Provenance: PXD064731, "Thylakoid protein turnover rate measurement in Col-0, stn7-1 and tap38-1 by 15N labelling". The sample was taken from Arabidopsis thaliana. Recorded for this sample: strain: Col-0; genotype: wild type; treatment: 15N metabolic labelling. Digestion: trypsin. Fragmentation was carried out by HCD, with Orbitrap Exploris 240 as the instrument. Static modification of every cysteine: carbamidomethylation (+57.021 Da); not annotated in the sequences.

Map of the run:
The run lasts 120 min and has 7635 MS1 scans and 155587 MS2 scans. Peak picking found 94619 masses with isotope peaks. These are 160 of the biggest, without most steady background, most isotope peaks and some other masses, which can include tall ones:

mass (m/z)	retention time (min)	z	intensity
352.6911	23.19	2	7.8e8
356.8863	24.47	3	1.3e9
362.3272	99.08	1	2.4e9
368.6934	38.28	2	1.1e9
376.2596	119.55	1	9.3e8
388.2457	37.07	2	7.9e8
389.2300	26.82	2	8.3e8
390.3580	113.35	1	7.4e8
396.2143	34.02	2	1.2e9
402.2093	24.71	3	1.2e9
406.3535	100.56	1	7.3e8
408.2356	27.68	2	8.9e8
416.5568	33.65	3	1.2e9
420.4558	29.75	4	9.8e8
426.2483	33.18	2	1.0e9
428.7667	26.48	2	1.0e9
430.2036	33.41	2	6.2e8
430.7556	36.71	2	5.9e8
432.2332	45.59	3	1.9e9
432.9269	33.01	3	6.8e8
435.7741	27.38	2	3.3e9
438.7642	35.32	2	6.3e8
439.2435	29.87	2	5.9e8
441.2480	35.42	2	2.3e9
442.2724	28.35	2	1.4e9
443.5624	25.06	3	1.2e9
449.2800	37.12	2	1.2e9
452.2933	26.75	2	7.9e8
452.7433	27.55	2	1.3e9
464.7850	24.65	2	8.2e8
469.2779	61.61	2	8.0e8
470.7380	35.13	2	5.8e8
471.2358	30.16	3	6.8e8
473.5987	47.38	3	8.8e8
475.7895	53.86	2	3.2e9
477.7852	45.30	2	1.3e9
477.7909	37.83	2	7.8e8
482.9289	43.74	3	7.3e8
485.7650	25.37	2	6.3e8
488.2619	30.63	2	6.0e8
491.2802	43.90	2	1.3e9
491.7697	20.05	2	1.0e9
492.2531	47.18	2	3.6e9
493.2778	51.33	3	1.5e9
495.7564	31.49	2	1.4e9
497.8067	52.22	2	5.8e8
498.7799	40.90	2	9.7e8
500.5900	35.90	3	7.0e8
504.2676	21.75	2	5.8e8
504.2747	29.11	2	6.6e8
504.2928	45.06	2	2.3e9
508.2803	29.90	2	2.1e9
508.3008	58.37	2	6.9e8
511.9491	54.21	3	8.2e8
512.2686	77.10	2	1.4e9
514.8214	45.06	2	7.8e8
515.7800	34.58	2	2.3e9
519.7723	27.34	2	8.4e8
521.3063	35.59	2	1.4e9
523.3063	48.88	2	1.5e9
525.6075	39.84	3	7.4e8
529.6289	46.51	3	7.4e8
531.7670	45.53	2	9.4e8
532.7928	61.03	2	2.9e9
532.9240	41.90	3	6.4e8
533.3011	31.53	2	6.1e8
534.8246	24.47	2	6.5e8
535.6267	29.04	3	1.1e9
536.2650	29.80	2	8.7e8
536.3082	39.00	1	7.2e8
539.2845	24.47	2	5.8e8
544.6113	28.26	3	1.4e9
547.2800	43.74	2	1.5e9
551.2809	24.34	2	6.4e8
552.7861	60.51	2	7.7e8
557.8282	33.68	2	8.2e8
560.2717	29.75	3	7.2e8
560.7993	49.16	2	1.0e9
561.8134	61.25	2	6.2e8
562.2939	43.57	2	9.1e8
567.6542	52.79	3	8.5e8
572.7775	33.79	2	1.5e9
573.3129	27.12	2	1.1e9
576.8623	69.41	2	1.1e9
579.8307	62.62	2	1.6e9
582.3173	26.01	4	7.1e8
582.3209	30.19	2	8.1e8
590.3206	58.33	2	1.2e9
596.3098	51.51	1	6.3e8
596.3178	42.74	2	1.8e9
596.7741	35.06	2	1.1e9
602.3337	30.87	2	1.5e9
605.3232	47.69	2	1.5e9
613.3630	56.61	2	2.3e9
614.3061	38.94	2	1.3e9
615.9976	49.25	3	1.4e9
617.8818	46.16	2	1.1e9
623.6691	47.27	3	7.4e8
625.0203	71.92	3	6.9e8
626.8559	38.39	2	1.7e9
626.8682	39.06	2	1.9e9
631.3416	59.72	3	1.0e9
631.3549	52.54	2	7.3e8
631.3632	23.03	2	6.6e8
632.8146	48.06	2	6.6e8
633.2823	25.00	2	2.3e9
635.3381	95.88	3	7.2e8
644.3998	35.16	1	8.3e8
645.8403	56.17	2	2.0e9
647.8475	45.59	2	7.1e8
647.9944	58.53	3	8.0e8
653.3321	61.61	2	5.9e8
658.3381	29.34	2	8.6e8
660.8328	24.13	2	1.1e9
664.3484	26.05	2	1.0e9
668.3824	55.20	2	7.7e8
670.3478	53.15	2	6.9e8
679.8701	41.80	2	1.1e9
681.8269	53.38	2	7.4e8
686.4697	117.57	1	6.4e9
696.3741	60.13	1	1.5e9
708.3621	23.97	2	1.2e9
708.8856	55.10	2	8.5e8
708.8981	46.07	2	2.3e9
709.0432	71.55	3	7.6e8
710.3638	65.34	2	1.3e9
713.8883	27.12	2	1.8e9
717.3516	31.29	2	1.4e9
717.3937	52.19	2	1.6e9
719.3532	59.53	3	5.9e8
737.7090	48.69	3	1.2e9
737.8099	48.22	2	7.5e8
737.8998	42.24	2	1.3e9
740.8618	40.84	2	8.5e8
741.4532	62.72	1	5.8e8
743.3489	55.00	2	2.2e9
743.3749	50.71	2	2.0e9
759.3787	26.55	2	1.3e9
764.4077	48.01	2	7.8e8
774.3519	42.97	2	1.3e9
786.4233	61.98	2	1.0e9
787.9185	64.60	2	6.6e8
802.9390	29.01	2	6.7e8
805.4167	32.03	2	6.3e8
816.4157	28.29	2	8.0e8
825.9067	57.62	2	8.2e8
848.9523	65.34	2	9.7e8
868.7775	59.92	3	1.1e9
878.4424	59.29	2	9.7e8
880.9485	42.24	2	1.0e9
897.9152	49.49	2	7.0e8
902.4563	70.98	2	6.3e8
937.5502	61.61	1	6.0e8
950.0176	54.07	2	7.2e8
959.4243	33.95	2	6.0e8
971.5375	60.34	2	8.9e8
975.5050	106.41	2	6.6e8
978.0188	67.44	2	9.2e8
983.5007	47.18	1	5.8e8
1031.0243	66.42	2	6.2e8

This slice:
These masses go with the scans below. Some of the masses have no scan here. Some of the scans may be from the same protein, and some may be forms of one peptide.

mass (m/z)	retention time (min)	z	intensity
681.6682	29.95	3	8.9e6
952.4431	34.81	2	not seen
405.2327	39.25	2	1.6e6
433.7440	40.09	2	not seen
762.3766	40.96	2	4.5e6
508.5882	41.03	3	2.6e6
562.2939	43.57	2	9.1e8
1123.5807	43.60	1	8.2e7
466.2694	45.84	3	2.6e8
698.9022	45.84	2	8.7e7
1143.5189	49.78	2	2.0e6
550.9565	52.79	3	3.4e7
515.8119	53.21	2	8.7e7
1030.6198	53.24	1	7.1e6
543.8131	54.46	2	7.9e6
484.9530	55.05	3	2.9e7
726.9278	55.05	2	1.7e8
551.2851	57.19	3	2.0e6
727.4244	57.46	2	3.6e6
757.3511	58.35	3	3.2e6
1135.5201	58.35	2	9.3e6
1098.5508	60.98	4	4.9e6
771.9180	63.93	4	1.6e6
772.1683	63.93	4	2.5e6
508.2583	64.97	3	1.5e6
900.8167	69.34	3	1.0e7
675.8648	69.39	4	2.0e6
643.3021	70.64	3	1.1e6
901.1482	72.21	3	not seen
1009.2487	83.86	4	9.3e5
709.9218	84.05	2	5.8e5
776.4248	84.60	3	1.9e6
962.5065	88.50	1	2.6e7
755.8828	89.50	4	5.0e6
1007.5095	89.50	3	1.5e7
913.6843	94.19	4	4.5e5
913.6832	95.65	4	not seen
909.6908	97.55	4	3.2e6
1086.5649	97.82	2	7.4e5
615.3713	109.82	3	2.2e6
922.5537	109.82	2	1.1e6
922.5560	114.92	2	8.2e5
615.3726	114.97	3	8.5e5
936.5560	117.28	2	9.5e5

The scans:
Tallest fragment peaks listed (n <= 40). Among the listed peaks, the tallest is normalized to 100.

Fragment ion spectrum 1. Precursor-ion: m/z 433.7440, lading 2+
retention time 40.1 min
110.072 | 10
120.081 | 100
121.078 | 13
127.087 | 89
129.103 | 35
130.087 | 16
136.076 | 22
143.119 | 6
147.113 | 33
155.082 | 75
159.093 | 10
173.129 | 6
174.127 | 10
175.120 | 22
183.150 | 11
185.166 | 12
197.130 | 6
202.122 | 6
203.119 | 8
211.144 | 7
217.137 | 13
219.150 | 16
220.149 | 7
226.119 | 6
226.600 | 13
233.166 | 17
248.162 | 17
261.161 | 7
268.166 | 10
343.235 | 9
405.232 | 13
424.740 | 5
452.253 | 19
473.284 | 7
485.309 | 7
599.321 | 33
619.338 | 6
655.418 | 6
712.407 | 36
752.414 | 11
Call: GPLFGFTK
P(correct): 0.99
Ion assignments:
120.081  immonium F
127.087  a2
155.082  b2
712.407  y6
129.103  y1-H2O
599.321  y5
147.113  y1
452.253  y4
248.162  y2
233.166  LF-CO internal
130.087  y1-NH3
405.232  y7++
183.150  PL-CO internal
268.166  b3
261.161  LF internal
211.144  PL internal
424.740  parent-H2O++

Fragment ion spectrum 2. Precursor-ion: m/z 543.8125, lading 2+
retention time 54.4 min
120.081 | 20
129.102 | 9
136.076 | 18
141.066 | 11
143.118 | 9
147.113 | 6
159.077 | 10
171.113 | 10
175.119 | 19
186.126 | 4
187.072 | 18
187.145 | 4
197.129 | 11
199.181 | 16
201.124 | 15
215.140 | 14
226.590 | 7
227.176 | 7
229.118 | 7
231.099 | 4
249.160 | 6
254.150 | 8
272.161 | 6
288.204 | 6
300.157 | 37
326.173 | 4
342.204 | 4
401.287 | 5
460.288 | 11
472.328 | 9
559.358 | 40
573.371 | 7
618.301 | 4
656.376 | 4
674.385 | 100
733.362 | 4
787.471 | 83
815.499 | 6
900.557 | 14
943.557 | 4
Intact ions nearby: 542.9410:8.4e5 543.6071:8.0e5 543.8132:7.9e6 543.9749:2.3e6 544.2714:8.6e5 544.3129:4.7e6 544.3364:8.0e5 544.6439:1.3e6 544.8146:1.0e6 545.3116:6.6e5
Call: ADILDSALLR
P(correct): 0.99
Ion assignments:
674.385  y6
787.471  y7
559.358  y5
300.157  b3
175.119  y1
187.072  b2
199.181  IL-CO internal
201.124  DI-CO internal
900.557  y8
159.077  a2
472.328  y4
229.118  DI internal
227.176  IL internal
272.161  a3
288.204  y2
401.287  y3
656.376  y6-H2O
342.204  DIL internal

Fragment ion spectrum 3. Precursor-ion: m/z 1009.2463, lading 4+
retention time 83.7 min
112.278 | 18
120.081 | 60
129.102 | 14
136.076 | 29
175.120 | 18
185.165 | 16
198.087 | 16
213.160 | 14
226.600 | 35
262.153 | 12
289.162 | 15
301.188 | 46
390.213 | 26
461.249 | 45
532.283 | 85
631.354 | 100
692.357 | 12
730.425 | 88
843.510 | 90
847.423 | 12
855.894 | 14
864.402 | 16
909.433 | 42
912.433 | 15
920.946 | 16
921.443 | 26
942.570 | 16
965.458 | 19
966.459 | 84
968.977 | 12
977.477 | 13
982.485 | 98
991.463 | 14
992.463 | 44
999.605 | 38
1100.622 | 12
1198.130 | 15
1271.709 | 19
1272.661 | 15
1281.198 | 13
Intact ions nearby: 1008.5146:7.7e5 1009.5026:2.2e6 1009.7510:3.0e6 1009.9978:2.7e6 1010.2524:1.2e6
Call: GTGIGGGNDEREQTLNQLLTEMDGFEGNTGVIVVAATNR
P(correct): 0.90
Ion assignments:
631.354  y6
843.510  y8
730.425  y7
532.283  y5
120.081  immonium F
461.249  y4
999.605  y10
390.213  y3
921.443  b18++ isotope
1271.709  y13
175.120  y1
864.402  b17++
920.946  b18++
185.165  VI-CO internal
942.570  y9
198.087  b3-H2O
289.162  y2
912.433  b18-NH3++
213.160  VI internal
855.894  b17-NH3++
977.477  b19++
692.357  y14-NH3++
968.977  b19-NH3++

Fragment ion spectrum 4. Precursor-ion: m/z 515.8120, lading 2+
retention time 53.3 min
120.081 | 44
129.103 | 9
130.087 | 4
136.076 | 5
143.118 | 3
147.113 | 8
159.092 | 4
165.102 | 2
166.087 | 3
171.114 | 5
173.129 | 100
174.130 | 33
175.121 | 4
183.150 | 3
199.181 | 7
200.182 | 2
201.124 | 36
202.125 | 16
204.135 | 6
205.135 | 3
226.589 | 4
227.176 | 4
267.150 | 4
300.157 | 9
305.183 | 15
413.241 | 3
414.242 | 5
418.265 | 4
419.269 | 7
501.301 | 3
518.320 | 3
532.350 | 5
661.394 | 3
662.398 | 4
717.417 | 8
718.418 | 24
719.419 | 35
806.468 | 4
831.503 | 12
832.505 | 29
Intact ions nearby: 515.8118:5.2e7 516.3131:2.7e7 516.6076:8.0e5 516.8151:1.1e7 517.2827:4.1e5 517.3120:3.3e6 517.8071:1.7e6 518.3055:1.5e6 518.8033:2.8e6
Call: SLIGEIITGK
P(correct): 0.99
Ion assignments:
173.129  a2
201.124  b2
305.183  y3
300.157  IGE internal
129.103  y1-H2O
147.113  y1
717.417  y7
204.135  y2
418.265  y4
130.087  y1-NH3
413.241  LIGE internal

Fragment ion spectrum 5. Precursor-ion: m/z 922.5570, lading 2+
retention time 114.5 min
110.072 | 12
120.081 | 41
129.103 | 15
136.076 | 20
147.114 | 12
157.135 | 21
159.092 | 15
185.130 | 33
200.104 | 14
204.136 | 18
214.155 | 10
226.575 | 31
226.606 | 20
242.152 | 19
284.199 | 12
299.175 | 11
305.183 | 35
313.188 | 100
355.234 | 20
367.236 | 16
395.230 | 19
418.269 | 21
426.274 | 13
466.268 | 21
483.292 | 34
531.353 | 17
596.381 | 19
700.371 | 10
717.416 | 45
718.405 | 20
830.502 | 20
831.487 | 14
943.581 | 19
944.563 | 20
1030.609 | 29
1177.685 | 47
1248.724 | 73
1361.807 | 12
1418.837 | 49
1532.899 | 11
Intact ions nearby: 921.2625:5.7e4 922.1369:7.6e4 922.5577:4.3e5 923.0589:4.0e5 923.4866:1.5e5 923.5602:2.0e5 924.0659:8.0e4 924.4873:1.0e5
Against scan 4, this peptide measures about 813.49 Da heavier. Shared peaks include that scan's y1, y2, y3, y4 and y7.
Call: LAQLGIAFSLIGEIITGK
P(correct): 0.99
Ion assignments:
313.188  b3
1248.724  y12
1418.837  y14
1177.685  y11
717.416  y7
120.081  immonium F
305.183  y3
483.292  b5
185.130  b2
1030.609  y10
157.135  a2
418.269  y4
466.268  b5-NH3
830.502  y8
355.234  LGIA internal
596.381  b6
943.581  y9
242.152  QL internal
204.136  y2
531.353  y5
129.103  y1-H2O
200.104  AQ internal
426.274  b4
147.114  y1
1361.807  y13
284.199  LGI internal
299.175  QLG internal
214.155  QL-CO internal

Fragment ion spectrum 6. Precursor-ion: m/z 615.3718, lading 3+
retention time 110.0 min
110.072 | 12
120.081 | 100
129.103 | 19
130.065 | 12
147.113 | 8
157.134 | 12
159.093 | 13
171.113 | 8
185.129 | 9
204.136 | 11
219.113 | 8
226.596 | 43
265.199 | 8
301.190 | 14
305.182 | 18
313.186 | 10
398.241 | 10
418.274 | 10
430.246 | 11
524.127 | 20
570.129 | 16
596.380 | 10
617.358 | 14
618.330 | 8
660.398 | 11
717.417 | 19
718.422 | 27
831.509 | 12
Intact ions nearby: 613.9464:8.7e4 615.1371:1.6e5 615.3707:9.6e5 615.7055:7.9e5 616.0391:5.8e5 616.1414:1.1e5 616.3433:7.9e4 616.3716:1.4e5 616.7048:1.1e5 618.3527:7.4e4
The same neutral mass as scan 5, at another charge, but 4 min earlier. The peaks in common include scan 5's b2, b3, b6, y1, y2, y3, y4 and y7.
Call: LAQLGIAFSLIGEIITGK
P(correct): 0.99
Ion assignments:
120.081  immonium F
717.417  y7
129.103  y1-H2O
305.182  y3
157.134  a2
660.398  y6
204.136  y2
596.380  b6
313.186  b3
418.274  y4
185.129  b2
219.113  AF internal
147.113  y1
171.113  LG internal

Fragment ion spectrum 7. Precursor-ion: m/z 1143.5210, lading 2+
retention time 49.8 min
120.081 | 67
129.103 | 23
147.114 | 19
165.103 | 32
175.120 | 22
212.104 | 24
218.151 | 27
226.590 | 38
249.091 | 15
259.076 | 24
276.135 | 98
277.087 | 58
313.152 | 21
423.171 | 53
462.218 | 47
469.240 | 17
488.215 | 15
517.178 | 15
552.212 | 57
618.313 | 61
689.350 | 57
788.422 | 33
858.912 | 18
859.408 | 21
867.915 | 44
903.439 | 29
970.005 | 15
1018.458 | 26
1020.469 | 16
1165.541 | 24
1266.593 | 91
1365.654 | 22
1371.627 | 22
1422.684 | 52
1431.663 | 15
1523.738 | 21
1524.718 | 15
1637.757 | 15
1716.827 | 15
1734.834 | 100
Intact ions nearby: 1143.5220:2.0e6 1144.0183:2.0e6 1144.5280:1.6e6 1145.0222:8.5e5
Call: FQM[Oxidation]EPNTGVTFDDVAGVDEAK
P(correct): 0.99
Ion assignments:
1734.834  y17
276.135  b2
1266.593  y12
120.081  immonium F
618.313  y6
277.087  M[Oxidation]E internal
689.350  y7
552.212  b4
423.171  b3
1422.684  y14
462.218  y4
867.915  y17++
788.422  y8
903.439  y9
218.151  y2
1018.458  y10
1165.541  y11
212.104  PN internal
259.076  M[Oxidation]E-H2O internal
129.103  y1-H2O
1365.654  y13
313.152  PNT internal
859.408  y17-NH3++
1523.738  y15
147.114  y1
858.912  y17-H2O++
469.240  PNTGV internal
1716.827  y17-H2O
1637.757  y16
488.215  b4-CH4SO
249.091  M[Oxidation]E-CO internal

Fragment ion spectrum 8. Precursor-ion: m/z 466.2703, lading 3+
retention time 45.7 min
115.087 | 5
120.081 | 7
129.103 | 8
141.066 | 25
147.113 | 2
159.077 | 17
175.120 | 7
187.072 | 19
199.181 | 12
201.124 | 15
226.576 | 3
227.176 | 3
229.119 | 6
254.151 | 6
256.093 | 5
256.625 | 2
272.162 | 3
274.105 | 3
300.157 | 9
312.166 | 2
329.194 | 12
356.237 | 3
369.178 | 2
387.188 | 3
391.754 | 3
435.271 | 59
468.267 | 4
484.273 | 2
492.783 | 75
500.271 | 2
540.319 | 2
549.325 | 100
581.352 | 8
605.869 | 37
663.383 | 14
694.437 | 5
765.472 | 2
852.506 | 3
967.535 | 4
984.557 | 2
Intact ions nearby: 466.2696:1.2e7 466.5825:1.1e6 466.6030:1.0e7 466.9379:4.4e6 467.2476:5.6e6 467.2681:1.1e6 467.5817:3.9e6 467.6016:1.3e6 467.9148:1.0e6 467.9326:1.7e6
Compared with scan 2, this peptide measures about 310.18 Da heavier. Shared peaks include scan 2's b2, b3 and y1. Moved by the same mass: scan 2's y6 to 984.557 (y9 here).
Call: ADILDSALLRPGR
P(correct): 0.99
Ion assignments:
549.325  y10++
492.783  y9++
435.271  y8++
605.869  y11++
187.072  b2
159.077  a2
201.124  DI-CO internal
663.383  y12++
199.181  IL-CO internal
329.194  y3
300.157  b3
581.352  y5-NH3
175.120  y1
229.119  DI internal
694.437  y6-NH3
256.093  DSA-H2O internal
468.267  y4-NH3
967.535  y9-NH3
852.506  y8-NH3
391.754  y7++
272.162  a3
356.237  y6++
227.176  IL internal
387.188  LDSA internal
274.105  DSA internal
540.319  y10-H2O++
484.273  y9-NH3++
765.472  y7-NH3
312.166  y3-NH3
984.557  y9

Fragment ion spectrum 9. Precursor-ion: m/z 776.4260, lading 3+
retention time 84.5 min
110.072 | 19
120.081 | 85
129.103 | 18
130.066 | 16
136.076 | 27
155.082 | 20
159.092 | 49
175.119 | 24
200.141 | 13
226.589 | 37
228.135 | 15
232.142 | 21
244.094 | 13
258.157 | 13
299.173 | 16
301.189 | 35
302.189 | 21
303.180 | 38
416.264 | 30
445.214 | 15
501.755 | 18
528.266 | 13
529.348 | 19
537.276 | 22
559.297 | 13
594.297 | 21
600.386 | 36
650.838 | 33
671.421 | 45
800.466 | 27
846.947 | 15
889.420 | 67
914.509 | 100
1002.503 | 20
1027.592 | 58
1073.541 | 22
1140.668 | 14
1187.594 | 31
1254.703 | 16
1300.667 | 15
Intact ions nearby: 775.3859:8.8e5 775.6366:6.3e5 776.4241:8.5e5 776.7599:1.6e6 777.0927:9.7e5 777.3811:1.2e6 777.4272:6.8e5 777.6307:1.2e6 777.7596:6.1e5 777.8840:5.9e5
Call: RTPGFSGADLANLLNEAAILAGR
P(correct): 0.99
Ion assignments:
914.509  y9
120.081  immonium F
889.420  b9
1027.592  y10
671.421  y7
303.180  y3
600.386  y6
650.838  b13++
1187.594  b12
416.264  y4
800.466  y8
175.119  y1
1073.541  b11
537.276  b11++
594.297  b12++
232.142  y2
1002.503  b10
155.082  PG internal
529.348  y5
501.755  b10++
299.173  LAN internal
228.135  NL internal
445.214  b9++
1300.667  b13
1140.668  y11
200.141  NL-CO internal
258.157  b2
559.297  b5
528.266  b11-H2O++
244.094  NE internal

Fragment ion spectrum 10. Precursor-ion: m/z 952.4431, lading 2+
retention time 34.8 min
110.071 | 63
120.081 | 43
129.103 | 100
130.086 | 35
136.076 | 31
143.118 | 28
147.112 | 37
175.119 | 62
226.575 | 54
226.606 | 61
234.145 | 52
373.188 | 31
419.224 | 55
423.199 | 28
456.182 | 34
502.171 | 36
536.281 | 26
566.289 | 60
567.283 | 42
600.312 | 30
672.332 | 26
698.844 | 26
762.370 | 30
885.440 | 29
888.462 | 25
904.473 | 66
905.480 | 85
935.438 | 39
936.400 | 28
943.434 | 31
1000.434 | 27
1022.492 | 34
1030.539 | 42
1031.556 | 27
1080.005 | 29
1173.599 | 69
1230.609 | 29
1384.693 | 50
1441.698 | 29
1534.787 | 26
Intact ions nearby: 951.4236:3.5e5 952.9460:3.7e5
Call: SGGGM[Oxidation]GGPGGPGNPLQ[Deamidated]FGQSK
P(correct): 0.45
Not ruled out: SGGGM[Oxidation]GGPGGPGN[Deamidated]PLQFGQSK [0.40]
Ion assignments for the leading candidate:
129.103  y1-H2O
905.480  y8
1173.599  y11
566.289  y5
419.224  y4
234.145  y2
1384.693  y14
120.081  immonium F
147.112  y1
502.171  b7-H2O
130.086  y1-NH3
456.182  b7-CH4SO
943.434  parent-H2O++
1230.609  y12
1441.698  y15
672.332  PLQ[Deamidated]FGQ internal
888.462  y8-NH3

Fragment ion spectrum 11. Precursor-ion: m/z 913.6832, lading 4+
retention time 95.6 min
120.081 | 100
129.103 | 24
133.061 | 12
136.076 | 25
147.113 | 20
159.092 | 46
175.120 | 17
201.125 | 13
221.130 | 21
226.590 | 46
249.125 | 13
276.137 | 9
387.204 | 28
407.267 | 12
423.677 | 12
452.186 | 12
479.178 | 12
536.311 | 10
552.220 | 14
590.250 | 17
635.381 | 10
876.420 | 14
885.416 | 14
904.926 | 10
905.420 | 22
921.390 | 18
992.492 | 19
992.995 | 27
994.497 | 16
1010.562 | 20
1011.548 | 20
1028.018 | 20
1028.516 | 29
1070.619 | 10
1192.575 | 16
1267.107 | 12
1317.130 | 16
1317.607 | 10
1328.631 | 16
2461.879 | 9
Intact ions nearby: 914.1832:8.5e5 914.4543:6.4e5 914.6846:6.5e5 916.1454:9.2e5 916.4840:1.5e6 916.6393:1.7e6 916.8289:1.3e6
Relative to scan 7, the neutral mass is about 1365.68 Da heavier. The peaks in common include scan 7's b2, b4 and y1.
Call: FQM[Oxidation]EPNTGVTFDDVAGVDEAKQDFMEVVEFLK
P(correct): 0.90
Ion assignments:
120.081  immonium F
1028.516  y18++ isotope
992.995  y17++ isotope
129.103  y1-H2O
147.113  y1
1028.018  y18++
992.492  y17++
921.390  b8
1192.575  y21++
552.220  b4
407.267  y3
479.178  TFDD internal
635.381  y5
536.311  y4
276.137  b2

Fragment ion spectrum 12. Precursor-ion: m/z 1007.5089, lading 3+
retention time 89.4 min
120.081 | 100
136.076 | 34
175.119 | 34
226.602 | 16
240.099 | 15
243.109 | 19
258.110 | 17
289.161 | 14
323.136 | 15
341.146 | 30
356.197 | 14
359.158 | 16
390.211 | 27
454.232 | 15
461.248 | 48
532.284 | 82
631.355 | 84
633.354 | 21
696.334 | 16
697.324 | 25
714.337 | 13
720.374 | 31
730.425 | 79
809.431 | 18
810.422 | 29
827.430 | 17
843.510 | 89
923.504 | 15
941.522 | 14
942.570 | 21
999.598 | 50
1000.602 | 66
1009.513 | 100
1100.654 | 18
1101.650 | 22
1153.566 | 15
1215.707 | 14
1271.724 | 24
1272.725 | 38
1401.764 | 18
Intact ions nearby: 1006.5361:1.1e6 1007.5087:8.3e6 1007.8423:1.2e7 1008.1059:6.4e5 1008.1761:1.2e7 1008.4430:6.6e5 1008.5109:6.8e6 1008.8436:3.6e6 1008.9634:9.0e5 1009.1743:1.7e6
Against scan 3, the neutral mass is about 1013.45 Da lighter. The peaks in common include that scan's y4, y5, y6, y7, y8, y9, y10 and y13.
Call: EQTLNQLLTEMDGFEGNTGVIVVAATNR
P(correct): 0.99
Ion assignments:
120.081  immonium F
843.510  y8
631.355  y6
532.284  y5
730.425  y7
999.598  y10
461.248  y4
175.119  y1
341.146  b3-H2O
390.211  y3
697.324  b6-NH3
1271.724  y13
1101.650  y11 isotope
942.570  y9
243.109  NQ internal
1100.654  y11
827.430  b7
258.110  b2
696.334  b6-H2O
359.158  b3
240.099  b2-H2O
454.232  b4-H2O
289.161  y2
356.197  LNQ internal

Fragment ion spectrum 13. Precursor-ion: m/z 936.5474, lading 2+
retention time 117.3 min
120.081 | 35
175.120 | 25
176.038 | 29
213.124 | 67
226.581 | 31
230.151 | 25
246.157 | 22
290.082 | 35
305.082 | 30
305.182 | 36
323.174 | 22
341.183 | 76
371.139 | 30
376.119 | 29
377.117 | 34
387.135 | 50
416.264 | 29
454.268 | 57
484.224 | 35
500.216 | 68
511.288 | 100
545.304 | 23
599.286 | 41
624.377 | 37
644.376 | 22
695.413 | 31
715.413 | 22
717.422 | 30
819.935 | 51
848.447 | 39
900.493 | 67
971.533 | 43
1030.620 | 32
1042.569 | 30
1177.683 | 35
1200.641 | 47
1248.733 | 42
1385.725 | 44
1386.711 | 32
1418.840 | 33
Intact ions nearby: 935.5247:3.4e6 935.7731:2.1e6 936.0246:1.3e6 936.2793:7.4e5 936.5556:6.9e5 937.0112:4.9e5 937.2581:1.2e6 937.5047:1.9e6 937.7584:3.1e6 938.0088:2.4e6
Compared with scan 5, this peptide measures about 27.98 Da heavier. Recurring here: that scan's y3, y7, y10, y11, y12 and y14. Shifted by that mass: that scan's b6 to 624.377.
Call: [Formyl]-LAQLGIAFSLIGEIITGK
P(correct): 0.90
Ion assignments:
511.288  b5
341.183  b3
213.124  b2
454.268  b4
1248.733  y12
624.377  b6
305.182  y3
120.081  immonium F
1177.683  y11
1418.840  y14
1030.620  y10
695.413  b7
717.422  y7
323.174  b3-H2O

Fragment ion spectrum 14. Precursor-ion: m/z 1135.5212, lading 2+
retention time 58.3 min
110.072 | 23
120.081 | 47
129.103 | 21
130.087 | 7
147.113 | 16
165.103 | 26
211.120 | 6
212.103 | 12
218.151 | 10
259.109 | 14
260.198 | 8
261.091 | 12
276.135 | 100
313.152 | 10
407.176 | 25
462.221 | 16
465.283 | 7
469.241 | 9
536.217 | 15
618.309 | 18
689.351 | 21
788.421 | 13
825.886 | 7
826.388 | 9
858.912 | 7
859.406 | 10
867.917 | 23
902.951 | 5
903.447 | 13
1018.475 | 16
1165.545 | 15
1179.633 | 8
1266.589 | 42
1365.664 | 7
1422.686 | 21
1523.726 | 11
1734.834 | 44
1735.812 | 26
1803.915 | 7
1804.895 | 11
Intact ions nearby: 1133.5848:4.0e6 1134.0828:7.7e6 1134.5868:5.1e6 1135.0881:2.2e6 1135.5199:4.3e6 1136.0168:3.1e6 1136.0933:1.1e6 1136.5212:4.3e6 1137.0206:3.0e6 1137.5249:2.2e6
Compared with scan 7, the neutral mass is about 16.00 Da lighter. The peaks in common include scan 7's y10, y11, y12, y13, y14, y15, y17 and y17++. Shifted by that mass: scan 7's b3 to 407.176, b4 to 536.217.
Call: FQMEPNTGVTFDDVAGVDEAK
P(correct): 0.99
Ion assignments:
276.135  b2
120.081  immonium F
1734.834  y17
1266.589  y12
407.176  b3
867.917  y17++
129.103  y1-H2O
1422.686  y14
689.351  y7
618.309  y6
462.221  y4
1018.475  y10
147.113  y1
536.217  b4
1165.545  y11
259.109  b2-NH3
903.447  y9
788.421  y8
212.103  PN internal
261.091  ME internal
1523.726  y15
313.152  PNT internal
859.406  y17-NH3++
218.151  y2
469.241  PNTGV internal
858.912  y17-H2O++
1365.664  y13
130.087  y1-NH3

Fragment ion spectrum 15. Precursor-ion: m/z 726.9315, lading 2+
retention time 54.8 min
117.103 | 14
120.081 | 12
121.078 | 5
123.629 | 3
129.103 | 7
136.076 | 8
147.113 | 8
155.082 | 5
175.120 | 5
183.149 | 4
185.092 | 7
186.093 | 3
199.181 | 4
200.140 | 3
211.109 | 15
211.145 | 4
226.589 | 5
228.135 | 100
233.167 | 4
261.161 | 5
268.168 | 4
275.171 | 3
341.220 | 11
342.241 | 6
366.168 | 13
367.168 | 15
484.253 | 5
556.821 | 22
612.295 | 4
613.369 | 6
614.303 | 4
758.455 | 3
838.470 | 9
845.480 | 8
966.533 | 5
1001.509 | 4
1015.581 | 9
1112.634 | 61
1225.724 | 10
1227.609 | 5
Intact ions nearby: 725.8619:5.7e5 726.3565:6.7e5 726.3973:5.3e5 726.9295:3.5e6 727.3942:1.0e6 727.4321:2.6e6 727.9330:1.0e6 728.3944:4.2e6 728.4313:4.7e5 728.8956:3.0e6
Call: VQLPGLSQELLQK
P(correct): 0.99
Ion assignments:
228.135  b2
1112.634  y10
556.821  y10++
211.109  b2-NH3
341.220  b3
1225.724  y11
1015.581  y9
845.480  y7
147.113  y1
129.103  y1-H2O
613.369  y11++
155.082  PG internal
211.145  LP internal
183.149  LP-CO internal
268.168  LPG internal
200.140  a2
275.171  y2
758.455  y6

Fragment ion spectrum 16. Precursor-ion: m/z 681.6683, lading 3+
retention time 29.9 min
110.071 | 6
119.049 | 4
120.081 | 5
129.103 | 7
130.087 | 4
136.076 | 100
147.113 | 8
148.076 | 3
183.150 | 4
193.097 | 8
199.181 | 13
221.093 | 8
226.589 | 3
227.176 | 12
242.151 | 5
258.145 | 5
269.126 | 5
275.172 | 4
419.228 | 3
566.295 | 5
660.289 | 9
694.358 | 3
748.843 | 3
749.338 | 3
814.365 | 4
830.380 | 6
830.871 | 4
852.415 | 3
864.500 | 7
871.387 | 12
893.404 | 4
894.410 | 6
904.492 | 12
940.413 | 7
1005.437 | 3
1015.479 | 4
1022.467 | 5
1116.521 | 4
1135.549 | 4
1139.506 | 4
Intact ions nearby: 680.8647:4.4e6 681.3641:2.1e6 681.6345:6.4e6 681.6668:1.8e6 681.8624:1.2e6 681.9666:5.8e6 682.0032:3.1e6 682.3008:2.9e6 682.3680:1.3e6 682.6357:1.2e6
Call: RSGGGMGGPGGPGNPLQFGQSK
P(correct): 0.90
Ion assignments:
904.492  y8
871.387  b11
660.289  b8
147.113  y1
129.103  y1-H2O
566.295  y5
269.126  PGN internal
120.081  immonium F
130.087  y1-NH3
1139.506  b14
814.365  b10
694.358  y6
419.228  y4

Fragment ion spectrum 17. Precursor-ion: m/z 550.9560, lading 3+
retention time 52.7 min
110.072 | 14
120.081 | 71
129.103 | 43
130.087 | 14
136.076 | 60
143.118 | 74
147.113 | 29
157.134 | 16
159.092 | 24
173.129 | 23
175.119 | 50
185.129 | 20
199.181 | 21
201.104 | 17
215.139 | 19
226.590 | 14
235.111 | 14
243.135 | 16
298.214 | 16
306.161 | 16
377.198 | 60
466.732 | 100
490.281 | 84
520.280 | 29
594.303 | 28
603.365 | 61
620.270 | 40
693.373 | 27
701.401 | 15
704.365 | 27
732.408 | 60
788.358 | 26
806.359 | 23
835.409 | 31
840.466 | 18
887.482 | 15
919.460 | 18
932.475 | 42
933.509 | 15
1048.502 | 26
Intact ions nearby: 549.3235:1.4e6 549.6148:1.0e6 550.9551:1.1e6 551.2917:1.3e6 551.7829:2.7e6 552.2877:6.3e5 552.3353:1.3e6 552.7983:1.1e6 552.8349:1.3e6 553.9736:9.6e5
Call: KFDNDVSLEIIAMR
P(correct): 0.99
Ion assignments:
490.281  y4
120.081  immonium F
603.365  y5
377.198  y3
732.408  y6
175.119  y1
620.270  b5
788.358  b7-H2O
1048.502  b9
806.359  b7
185.129  IA internal
215.139  LE-CO internal
919.460  b8
298.214  IIA internal
243.135  LE internal
306.161  y2
157.134  IA-CO internal

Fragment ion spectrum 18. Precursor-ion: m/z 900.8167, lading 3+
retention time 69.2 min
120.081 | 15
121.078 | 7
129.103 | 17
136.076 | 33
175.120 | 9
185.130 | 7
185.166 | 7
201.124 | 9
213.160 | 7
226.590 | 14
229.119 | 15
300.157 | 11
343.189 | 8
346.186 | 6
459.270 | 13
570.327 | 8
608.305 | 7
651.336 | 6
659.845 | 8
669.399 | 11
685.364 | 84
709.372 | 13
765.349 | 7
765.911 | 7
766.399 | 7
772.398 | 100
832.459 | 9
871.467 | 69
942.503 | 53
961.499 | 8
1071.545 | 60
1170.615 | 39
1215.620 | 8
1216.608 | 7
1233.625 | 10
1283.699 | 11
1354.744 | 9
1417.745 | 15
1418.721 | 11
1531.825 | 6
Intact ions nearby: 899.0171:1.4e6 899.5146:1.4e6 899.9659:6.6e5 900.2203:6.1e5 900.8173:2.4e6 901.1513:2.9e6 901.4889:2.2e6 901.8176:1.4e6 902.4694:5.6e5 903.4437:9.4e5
Call: VNKVDLYENGTIAIVEAVSPELGNR
P(correct): 0.99
Ion assignments:
772.398  y7
685.364  y6
871.467  y8
1071.545  y10
942.503  y9
1170.615  y11
136.076  immonium Y
1417.745  b13
229.119  DL internal
709.372  b13++
459.270  y4
300.157  VEA internal
669.399  b6
1283.699  y12
1233.625  b11
175.120  y1
201.124  DL-CO internal
832.459  b7
1354.744  y13
343.189  y6++
1215.620  b11-H2O
961.499  b8
765.911  b14++
608.305  b11-H2O++
185.130  IA internal
1216.608  b11-NH3
185.166  IV-CO internal
213.160  IV internal
346.186  y3

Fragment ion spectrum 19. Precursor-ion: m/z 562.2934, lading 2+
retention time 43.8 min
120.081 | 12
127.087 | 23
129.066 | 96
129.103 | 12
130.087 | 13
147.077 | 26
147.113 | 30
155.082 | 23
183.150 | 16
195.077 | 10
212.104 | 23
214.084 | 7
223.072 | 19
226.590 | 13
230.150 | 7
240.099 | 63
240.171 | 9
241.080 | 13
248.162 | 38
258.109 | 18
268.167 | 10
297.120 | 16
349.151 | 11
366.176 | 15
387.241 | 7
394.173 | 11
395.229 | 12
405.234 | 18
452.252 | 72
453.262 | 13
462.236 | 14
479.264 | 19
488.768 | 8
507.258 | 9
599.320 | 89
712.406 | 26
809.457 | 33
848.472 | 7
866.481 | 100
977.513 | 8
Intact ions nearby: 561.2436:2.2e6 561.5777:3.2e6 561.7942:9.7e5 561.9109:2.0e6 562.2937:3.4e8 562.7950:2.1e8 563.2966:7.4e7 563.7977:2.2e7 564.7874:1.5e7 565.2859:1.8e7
Compared with scan 1, this peptide measures about 257.10 Da heavier. Recurring here: scan 1's y1, y2, y4, y5, y6 and y7++.
Call: EQGPLFGFTK
P(correct): 0.99
Ion assignments:
866.481  y8
599.320  y5
452.252  y4
240.099  b2-H2O
248.162  y2
809.457  y7
147.113  y1
712.406  y6
155.082  GP internal
127.087  GP-CO internal
405.234  y7++
258.109  b2
297.120  b3-H2O
241.080  b2-NH3
130.087  y1-NH3
120.081  immonium F
129.103  y1-H2O
395.229  y3
394.173  b4-H2O
268.167  GPL internal
507.258  b5-H2O
488.768  y9-H2O++
977.513  y9-NH3
848.472  y8-H2O
230.150  y2-H2O

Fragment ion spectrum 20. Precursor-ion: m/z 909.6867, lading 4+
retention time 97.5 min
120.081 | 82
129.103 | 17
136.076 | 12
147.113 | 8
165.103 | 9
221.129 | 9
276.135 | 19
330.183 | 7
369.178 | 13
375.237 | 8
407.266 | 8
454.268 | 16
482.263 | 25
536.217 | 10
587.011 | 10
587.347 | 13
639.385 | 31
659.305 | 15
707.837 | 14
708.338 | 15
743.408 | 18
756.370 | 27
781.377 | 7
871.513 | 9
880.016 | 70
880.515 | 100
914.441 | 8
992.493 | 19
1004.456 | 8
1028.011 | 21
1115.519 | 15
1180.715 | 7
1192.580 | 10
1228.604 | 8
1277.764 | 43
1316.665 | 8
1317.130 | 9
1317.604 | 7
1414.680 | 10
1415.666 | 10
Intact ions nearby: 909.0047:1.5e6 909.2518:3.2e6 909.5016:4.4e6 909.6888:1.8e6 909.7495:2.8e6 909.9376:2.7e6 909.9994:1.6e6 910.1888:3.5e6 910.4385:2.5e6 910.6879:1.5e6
Relative to scan 11, this peptide measures about 15.99 Da lighter. Shared peaks include scan 11's b2, y1, y3, y17++, y18++ and y21++.
Call: FQMEPNTGVTFDDVAGVDEAKQDFMEVVEFLK
P(correct): 0.90
Ion assignments:
120.081  immonium F
1028.011  y18++
992.493  y17++
276.135  b2
129.103  y1-H2O
536.217  b4
1192.580  y21++
1004.456  b9
407.266  y3
914.441  y15++
147.113  y1

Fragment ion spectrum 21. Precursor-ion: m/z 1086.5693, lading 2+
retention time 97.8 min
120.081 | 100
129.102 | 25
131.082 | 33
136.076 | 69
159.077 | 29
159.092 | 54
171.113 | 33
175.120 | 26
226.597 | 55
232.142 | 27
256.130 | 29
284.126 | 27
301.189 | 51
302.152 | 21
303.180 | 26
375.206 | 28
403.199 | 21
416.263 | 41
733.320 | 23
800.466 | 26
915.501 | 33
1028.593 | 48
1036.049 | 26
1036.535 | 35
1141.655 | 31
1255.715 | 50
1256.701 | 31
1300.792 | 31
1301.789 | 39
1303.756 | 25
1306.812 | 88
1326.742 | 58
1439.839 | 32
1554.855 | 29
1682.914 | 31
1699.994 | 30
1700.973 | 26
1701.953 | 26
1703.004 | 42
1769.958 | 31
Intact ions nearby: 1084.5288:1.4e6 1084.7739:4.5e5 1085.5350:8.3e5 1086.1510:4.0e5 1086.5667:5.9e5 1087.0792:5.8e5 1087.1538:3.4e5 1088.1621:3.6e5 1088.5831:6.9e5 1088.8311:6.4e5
Relative to scan 9, this peptide measures about 155.13 Da lighter. Shared peaks include scan 9's y1, y2, y3, y4 and y8.
Call: TPGFSGADLANLLN[Deamidated]EAAILAGR
P(correct): 0.99
Ion assignments:
120.081  immonium F
1326.742  y13
1255.715  y12
1028.593  y10
416.263  y4
915.501  y9
171.113  a2
1439.839  y14
1141.655  y11
1769.958  y18
1682.914  y17
256.130  b3
1554.855  y15
375.206  a4
232.142  y2
1036.049  y21++
303.180  y3
175.120  y1
800.466  y8
733.320  b8
302.152  PGF internal
403.199  b4

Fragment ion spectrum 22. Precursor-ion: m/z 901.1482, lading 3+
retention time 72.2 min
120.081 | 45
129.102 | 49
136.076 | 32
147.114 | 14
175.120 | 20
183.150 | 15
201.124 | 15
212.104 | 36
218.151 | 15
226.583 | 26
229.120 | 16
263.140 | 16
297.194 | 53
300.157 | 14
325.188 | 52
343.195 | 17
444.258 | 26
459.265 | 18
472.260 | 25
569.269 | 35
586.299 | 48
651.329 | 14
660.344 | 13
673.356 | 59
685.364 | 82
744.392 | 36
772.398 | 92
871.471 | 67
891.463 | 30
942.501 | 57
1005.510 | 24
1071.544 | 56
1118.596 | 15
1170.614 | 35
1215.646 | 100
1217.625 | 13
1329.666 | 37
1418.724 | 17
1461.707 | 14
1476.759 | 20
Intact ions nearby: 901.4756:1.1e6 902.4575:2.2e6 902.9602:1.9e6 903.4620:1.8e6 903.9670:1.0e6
Call: VNKVDLYEN[Deamidated]GTIAIVEAVSPELGNR
P(correct): 0.40
Not ruled out: VN[Deamidated]KVDLYENGTIAIVEAVSPELGNR [0.35]
Ion assignments for the leading candidate:
772.398  y7
685.364  y6
871.471  y8
942.501  y9
1071.544  y10
325.188  b3-NH3
1329.666  b12-H2O
1170.614  y11
136.076  immonium Y
175.120  y1
459.265  y4
1418.724  b13
229.120  DL internal
201.124  DL-CO internal
300.157  VEA internal

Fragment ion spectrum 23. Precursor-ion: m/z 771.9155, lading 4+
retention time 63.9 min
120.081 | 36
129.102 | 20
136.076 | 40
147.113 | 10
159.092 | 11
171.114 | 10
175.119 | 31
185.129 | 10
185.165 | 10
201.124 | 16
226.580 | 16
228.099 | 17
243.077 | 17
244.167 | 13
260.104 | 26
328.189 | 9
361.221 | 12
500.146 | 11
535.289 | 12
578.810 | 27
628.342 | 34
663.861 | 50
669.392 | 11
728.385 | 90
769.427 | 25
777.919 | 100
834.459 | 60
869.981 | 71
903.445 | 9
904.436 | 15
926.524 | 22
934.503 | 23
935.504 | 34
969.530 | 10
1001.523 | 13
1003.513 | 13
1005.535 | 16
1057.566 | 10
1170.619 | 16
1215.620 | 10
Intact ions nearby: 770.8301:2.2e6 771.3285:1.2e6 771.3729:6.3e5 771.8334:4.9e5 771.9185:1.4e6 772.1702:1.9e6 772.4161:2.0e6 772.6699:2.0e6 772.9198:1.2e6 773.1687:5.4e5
Compared with scan 18, the neutral mass is about 384.20 Da heavier. The peaks in common include scan 18's b6 and y1. Shifted by that mass, divided by the ion's charge: that scan's y6++ to 535.289 (y9++ here).
Call: VNKVDLYENGTIAIVEAVSPELGNRVER
P(correct): 0.90
Ion assignments:
777.919  y14++
728.385  y13++
869.981  y16++
834.459  y15++
663.861  y12++
136.076  immonium Y
628.342  y11++
175.119  y1
578.810  y10++
926.524  y17++
535.289  y9++
669.392  b6
185.129  IA internal
171.114  AV internal
1215.620  b11-H2O
328.189  y5-H2O++

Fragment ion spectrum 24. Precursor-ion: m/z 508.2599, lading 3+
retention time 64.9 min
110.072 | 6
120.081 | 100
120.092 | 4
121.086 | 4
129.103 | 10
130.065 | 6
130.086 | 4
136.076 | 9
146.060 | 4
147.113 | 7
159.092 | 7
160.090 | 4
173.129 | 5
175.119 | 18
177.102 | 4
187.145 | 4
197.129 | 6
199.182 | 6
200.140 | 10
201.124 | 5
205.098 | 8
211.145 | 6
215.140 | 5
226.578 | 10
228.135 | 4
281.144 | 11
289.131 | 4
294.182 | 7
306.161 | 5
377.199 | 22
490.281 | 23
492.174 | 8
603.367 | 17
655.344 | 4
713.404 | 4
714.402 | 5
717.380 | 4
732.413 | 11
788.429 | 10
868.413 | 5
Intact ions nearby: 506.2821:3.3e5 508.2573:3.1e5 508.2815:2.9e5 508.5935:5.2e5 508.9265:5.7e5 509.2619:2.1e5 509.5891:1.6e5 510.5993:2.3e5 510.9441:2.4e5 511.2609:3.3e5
Compared with scan 17, this peptide measures about 128.09 Da lighter. Shared peaks include scan 17's y1, y2, y3, y4, y5 and y6. Shifted by that mass: scan 17's b5 to 492.174 (b4 here).
Call: FDNDVSLEIIAMR
P(correct): 0.99
Ion assignments:
120.081  immonium F
490.281  y4
377.199  y3
175.119  y1
603.367  y5
732.413  y6
492.174  b4
306.161  y2
173.129  SL-CO internal
714.402  y6-H2O
201.124  SL internal
289.131  y2-NH3
121.086  immonium F isotope

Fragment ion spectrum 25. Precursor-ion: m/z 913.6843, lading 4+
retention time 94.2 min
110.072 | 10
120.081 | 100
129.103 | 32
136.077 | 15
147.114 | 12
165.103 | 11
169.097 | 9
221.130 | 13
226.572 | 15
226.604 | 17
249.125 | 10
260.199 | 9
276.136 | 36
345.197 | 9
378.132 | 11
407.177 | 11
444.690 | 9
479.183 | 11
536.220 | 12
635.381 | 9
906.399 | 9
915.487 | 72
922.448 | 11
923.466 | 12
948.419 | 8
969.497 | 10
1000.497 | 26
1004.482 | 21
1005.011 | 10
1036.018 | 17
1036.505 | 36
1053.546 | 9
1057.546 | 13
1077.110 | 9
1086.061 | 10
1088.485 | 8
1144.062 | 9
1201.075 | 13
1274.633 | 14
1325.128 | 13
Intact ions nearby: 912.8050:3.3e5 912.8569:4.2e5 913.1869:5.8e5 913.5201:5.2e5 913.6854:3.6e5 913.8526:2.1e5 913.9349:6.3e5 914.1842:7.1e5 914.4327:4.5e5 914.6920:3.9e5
Same precursor as scan 11. A modification may sit on another residue here, which would move the fragments between the two sites. The peaks in common include that scan's b2, y1 and y5.
Call: FQMEPNTGVTFDDVAGVDEAKQDFM[Oxidation]EVVEFLK
P(correct): 0.90
Ion assignments:
120.081  immonium F
276.136  b2
129.103  y1-H2O
1000.497  y17++
1036.018  y18++
147.114  y1
536.220  b4
479.183  TFDD internal
407.177  b3
378.132  FDD internal
922.448  y15++
260.199  y2
635.381  y5
1088.485  b10-NH3

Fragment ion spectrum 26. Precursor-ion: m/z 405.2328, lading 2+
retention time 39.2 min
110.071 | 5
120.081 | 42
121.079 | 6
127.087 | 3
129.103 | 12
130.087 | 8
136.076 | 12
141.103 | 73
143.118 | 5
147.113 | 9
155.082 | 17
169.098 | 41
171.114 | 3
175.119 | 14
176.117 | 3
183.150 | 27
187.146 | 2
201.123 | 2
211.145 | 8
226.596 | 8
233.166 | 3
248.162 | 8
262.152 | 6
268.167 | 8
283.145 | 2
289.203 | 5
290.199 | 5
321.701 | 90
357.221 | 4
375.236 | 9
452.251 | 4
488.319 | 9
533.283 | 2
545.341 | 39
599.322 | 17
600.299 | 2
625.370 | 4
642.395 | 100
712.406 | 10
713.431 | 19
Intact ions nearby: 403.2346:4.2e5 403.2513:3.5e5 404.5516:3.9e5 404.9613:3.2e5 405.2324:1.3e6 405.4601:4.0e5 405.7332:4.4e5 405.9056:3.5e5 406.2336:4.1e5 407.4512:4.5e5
Relative to scan 1, this peptide measures about 57.02 Da lighter. Recurring here: that scan's y1, y2, y4, y5 and y6. Moved by the same mass: scan 1's b3 to 211.145 (b2 here).
Call: PLFGFTK
P(correct): 0.80
Ion assignments:
120.081  immonium F
183.150  a2
599.322  y5
129.103  y1-H2O
712.406  y6
147.113  y1
130.087  y1-NH3
248.162  y2
211.145  b2
452.251  y4

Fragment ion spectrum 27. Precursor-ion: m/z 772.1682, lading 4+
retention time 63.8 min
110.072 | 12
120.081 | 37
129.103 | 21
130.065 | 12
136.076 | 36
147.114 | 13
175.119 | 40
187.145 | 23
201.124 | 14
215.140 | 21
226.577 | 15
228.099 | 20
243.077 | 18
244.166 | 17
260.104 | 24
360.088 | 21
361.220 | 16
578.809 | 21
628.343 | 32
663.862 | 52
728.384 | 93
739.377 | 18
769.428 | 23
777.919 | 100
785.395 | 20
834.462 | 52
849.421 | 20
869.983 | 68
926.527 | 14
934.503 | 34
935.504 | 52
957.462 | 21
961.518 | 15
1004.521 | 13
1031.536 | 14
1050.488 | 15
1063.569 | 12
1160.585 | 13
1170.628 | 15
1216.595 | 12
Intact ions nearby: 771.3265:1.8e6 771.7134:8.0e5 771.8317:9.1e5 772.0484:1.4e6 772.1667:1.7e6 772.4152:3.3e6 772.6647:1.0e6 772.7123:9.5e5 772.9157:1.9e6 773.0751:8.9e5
Call: VNKVDLYENGTIAIVEAVSPELGNRVER via the M+1 peak
P(correct): 0.40
Not ruled out: VNKVDLYEN[Deamidated]GTIAIVEAVSPELGNRVER [0.35]; VN[Deamidated]KVDLYENGTIAIVEAVSPELGNRVER [0.05]
Ion assignments for the leading candidate:
777.919  y14++
728.384  y13++
869.983  y16++
663.862  y12++
834.462  y15++
175.119  y1
136.076  immonium Y
628.343  y11++
187.145  TI-CO internal
215.140  TI internal
578.809  y10++
926.527  y17++
1216.595  b11-NH3

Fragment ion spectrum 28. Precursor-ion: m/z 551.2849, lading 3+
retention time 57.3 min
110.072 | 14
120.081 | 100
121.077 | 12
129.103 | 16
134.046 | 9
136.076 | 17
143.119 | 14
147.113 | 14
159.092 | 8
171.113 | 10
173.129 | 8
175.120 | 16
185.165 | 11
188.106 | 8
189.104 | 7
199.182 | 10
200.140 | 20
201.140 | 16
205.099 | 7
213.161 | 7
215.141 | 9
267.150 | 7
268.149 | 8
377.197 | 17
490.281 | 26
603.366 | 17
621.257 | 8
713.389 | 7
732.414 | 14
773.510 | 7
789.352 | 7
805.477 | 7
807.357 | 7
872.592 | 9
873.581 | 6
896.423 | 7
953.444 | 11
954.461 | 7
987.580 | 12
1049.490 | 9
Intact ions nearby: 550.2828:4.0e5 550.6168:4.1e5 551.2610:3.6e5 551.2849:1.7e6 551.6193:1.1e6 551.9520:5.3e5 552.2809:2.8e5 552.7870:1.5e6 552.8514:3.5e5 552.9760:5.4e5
Compared with scan 17, the neutral mass is about 0.99 Da heavier. Recurring here: that scan's y1, y3, y4, y5 and y6. Moved by the same mass: scan 17's b5 to 621.257, b7 to 807.357, b9 to 1049.490.
Call: KFDN[Deamidated]DVSLEIIAMR
P(correct): 0.95
Ion assignments:
120.081  immonium F
490.281  y4
377.197  y3
603.366  y5
175.120  y1
732.414  y6
1049.490  b9
621.257  b5
807.357  b7
189.104  y3++
789.352  b7-H2O

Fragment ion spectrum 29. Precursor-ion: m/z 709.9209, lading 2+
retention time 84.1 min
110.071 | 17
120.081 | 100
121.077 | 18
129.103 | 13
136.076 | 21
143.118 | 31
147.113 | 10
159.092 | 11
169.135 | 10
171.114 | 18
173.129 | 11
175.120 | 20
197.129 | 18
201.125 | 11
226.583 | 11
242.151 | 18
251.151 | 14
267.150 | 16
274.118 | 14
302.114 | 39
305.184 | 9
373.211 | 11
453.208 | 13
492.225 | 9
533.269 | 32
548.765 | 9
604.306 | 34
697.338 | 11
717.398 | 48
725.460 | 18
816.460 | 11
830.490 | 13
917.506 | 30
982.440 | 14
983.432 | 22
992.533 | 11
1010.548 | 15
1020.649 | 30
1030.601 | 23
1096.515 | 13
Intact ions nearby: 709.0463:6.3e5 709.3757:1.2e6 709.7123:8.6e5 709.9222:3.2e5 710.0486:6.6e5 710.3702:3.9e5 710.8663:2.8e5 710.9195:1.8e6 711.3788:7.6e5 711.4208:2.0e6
Against scan 6, the neutral mass is about 425.27 Da lighter. The peaks in common include that scan's y1 and y3. Moved by the same mass: scan 6's b6 to 171.114 (b2 here).
Call: GIAFSLIGEIITGK
P(correct): 0.80
Ion assignments:
120.081  immonium F
143.118  a2
242.151  b3
171.114  b2
830.490  y8
129.103  y1-H2O
147.113  y1
305.184  y3

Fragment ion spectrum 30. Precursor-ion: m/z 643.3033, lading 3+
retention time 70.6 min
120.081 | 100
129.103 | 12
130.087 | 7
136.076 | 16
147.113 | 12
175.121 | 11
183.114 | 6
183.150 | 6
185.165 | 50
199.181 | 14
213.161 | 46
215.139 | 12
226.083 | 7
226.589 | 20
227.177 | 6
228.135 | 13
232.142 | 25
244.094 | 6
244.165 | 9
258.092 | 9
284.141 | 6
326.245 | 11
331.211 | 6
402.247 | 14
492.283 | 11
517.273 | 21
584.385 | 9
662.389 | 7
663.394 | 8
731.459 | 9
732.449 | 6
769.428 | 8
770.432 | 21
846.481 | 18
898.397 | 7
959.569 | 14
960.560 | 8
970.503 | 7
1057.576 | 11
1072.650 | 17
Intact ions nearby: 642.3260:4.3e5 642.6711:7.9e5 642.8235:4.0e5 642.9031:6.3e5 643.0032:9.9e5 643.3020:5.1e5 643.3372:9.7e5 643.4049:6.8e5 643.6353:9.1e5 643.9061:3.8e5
Call: ENAPCIVFVDEIDAVGR, carrying an aluminium ion in place of three protons (+23.958 Da) at an undetermined site
P(correct): 0.40
Ion assignments:
120.081  immonium F
232.142  y2
517.273  y5
402.247  y4
228.135  AVG internal
175.121  y1
898.397  y8
226.083  b2-H2O
331.211  y3
244.094  b2

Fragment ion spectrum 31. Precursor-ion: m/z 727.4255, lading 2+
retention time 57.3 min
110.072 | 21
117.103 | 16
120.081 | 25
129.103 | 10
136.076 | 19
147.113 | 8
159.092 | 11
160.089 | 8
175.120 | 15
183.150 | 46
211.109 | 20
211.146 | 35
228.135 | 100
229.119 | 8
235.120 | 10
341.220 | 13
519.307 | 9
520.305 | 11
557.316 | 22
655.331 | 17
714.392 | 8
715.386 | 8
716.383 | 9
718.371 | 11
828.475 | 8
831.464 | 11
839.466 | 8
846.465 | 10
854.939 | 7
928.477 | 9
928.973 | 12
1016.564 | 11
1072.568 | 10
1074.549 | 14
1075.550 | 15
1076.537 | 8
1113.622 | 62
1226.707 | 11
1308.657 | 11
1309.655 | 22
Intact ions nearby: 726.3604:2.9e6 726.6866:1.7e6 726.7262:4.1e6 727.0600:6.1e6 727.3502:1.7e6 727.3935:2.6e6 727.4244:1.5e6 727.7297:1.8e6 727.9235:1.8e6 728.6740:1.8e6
Call: VQLPGLSQELLQ[Deamidated]K
P(correct): 0.40
Not ruled out: VQLPGLSQ[Deamidated]ELLQK [0.35]
Ion assignments for the leading candidate:
228.135  b2
1113.622  y10
557.316  y10++
211.109  b2-NH3
341.220  b3
1226.707  y11
1016.564  y9
846.465  y7
129.103  y1-H2O
147.113  y1

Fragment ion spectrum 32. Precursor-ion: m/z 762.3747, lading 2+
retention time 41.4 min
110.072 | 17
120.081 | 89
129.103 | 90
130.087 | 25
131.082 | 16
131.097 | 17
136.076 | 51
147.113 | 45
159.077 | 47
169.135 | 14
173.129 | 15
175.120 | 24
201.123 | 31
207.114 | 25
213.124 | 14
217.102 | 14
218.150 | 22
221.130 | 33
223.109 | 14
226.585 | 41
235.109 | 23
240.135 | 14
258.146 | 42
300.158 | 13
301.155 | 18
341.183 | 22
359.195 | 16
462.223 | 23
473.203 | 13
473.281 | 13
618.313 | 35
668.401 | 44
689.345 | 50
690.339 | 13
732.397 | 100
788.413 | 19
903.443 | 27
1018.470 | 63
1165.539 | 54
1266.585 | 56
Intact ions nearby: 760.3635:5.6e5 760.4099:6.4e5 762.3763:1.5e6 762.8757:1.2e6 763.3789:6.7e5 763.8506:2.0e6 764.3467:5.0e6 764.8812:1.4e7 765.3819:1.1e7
Relative to scan 14, this peptide measures about 746.29 Da lighter. Shared peaks include scan 14's y4, y6, y7, y8, y9, y10, y11 and y12.
Call: TGVTFDDVAGVDEAK
P(correct): 0.99
Ion assignments:
129.103  y1-H2O
120.081  immonium F
1018.470  y10
1266.585  y12
1165.539  y11
689.345  y7
159.077  b2
147.113  y1
258.146  b3
618.313  y6
201.123  y2-NH3
903.443  y9
130.087  y1-NH3
462.223  y4
341.183  b4-H2O
218.150  y2
788.413  y8
131.082  a2
359.195  b4
240.135  b3-H2O

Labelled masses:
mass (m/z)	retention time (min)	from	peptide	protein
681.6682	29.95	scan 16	RSGGGMGGPGGPGNPLQFGQSK	FTSH2
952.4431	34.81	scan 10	SGGGM[Oxidation]GGPGGPGNPLQ[Deamidated]FGQSK (site uncertain)	FTSH2
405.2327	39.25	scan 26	PLFGFTK (uncertain)	PSBS, if the peptide is right
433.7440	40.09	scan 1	GPLFGFTK	PSBS
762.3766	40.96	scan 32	TGVTFDDVAGVDEAK	FTSH2 (or a close relative)
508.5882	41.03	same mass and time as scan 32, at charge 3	TGVTFDDVAGVDEAK	FTSH2 (or a close relative)
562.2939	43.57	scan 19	EQGPLFGFTK	PSBS
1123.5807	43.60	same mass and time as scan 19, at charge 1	EQGPLFGFTK	PSBS
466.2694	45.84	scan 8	ADILDSALLRPGR	FTSH2 (or a close relative)
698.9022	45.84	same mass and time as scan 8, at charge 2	ADILDSALLRPGR	FTSH2 (or a close relative)
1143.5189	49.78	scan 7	FQM[Oxidation]EPNTGVTFDDVAGVDEAK	FTSH2 (or a close relative)
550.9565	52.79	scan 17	KFDNDVSLEIIAMR	FTSH2
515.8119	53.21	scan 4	SLIGEIITGK	PSBS
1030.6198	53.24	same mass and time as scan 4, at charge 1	SLIGEIITGK	PSBS
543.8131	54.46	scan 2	ADILDSALLR	FTSH2 (or a close relative)
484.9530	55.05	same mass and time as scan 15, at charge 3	VQLPGLSQELLQK	FTSH2 (or a close relative)
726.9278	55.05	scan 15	VQLPGLSQELLQK	FTSH2 (or a close relative)
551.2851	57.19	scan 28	KFDN[Deamidated]DVSLEIIAMR	FTSH2
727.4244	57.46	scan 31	VQLPGLSQELLQ[Deamidated]K (only a guess)	FTSH2 (or a close relative), if the peptide is right
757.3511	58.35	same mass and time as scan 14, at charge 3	FQMEPNTGVTFDDVAGVDEAK	FTSH2 (or a close relative)
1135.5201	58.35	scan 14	FQMEPNTGVTFDDVAGVDEAK	FTSH2 (or a close relative)
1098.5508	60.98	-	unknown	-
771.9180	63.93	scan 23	VNKVDLYENGTIAIVEAVSPELGNRVER	FTSH2
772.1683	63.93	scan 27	VNKVDLYENGTIAIVEAVSPELGNRVER via the M+1 peak (modification uncertain)	FTSH2
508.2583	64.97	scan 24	FDNDVSLEIIAMR	FTSH2
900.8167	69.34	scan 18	VNKVDLYENGTIAIVEAVSPELGNR	FTSH2
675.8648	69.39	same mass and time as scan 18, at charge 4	VNKVDLYENGTIAIVEAVSPELGNR	FTSH2
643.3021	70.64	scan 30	ENAPCIVFVDEIDAVGR, carrying an aluminium ion in place of three protons (+23.958 Da) at an undetermined site (only a guess)	FTSH2 (or a close relative), if the peptide is right
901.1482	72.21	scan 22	VNKVDLYEN[Deamidated]GTIAIVEAVSPELGNR (only a guess)	FTSH2, if the peptide is right
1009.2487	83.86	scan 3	GTGIGGGNDEREQTLNQLLTEMDGFEGNTGVIVVAATNR	FTSH2 (or a close relative)
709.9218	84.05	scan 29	GIAFSLIGEIITGK (uncertain)	PSBS, if the peptide is right
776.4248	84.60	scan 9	RTPGFSGADLANLLNEAAILAGR	FTSH2 (or a close relative)
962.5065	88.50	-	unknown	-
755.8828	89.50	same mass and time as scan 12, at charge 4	EQTLNQLLTEMDGFEGNTGVIVVAATNR	FTSH2 (or a close relative)
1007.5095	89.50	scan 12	EQTLNQLLTEMDGFEGNTGVIVVAATNR	FTSH2 (or a close relative)
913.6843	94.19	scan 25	FQMEPNTGVTFDDVAGVDEAKQDFM[Oxidation]EVVEFLK	FTSH2 (or a close relative)
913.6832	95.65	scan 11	FQM[Oxidation]EPNTGVTFDDVAGVDEAKQDFMEVVEFLK	FTSH2 (or a close relative)
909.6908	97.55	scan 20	FQMEPNTGVTFDDVAGVDEAKQDFMEVVEFLK	FTSH2 (or a close relative)
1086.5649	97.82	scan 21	TPGFSGADLANLLN[Deamidated]EAAILAGR	FTSH2 (or a close relative)
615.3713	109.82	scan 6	LAQLGIAFSLIGEIITGK	PSBS
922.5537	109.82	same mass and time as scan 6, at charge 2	LAQLGIAFSLIGEIITGK	PSBS
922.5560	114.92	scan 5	LAQLGIAFSLIGEIITGK	PSBS
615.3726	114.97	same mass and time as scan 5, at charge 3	LAQLGIAFSLIGEIITGK	PSBS
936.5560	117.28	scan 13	[Formyl]-LAQLGIAFSLIGEIITGK	PSBS

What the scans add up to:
- Scans 1, 4, 5, 6, 13 and 19: 4 peptides of Photosystem II 22 kDa protein, chloroplastic (PSBS, Q9XF91). These scans cover residues 182-191 and 200-217 of its 265 residues. Scans 26 and 29 may belong here too.
- Scans 2, 3, 7, 8, 9, 10, 11, 12, 14, 15, 16, 17, 18, 20, 21, 23, 24, 25, 27, 28 and 32: 16 peptides of ATP-dependent zinc metalloprotease FTSH 2, chloroplastic (FTSH2, O80860). These scans cover residues 106-133, 136-148, 192-213, 216-247, 336-387 and 414-449 of its 695 residues. 10 of the peptides could also come from a close relative. Scans 22, 30 and 31 may belong here too.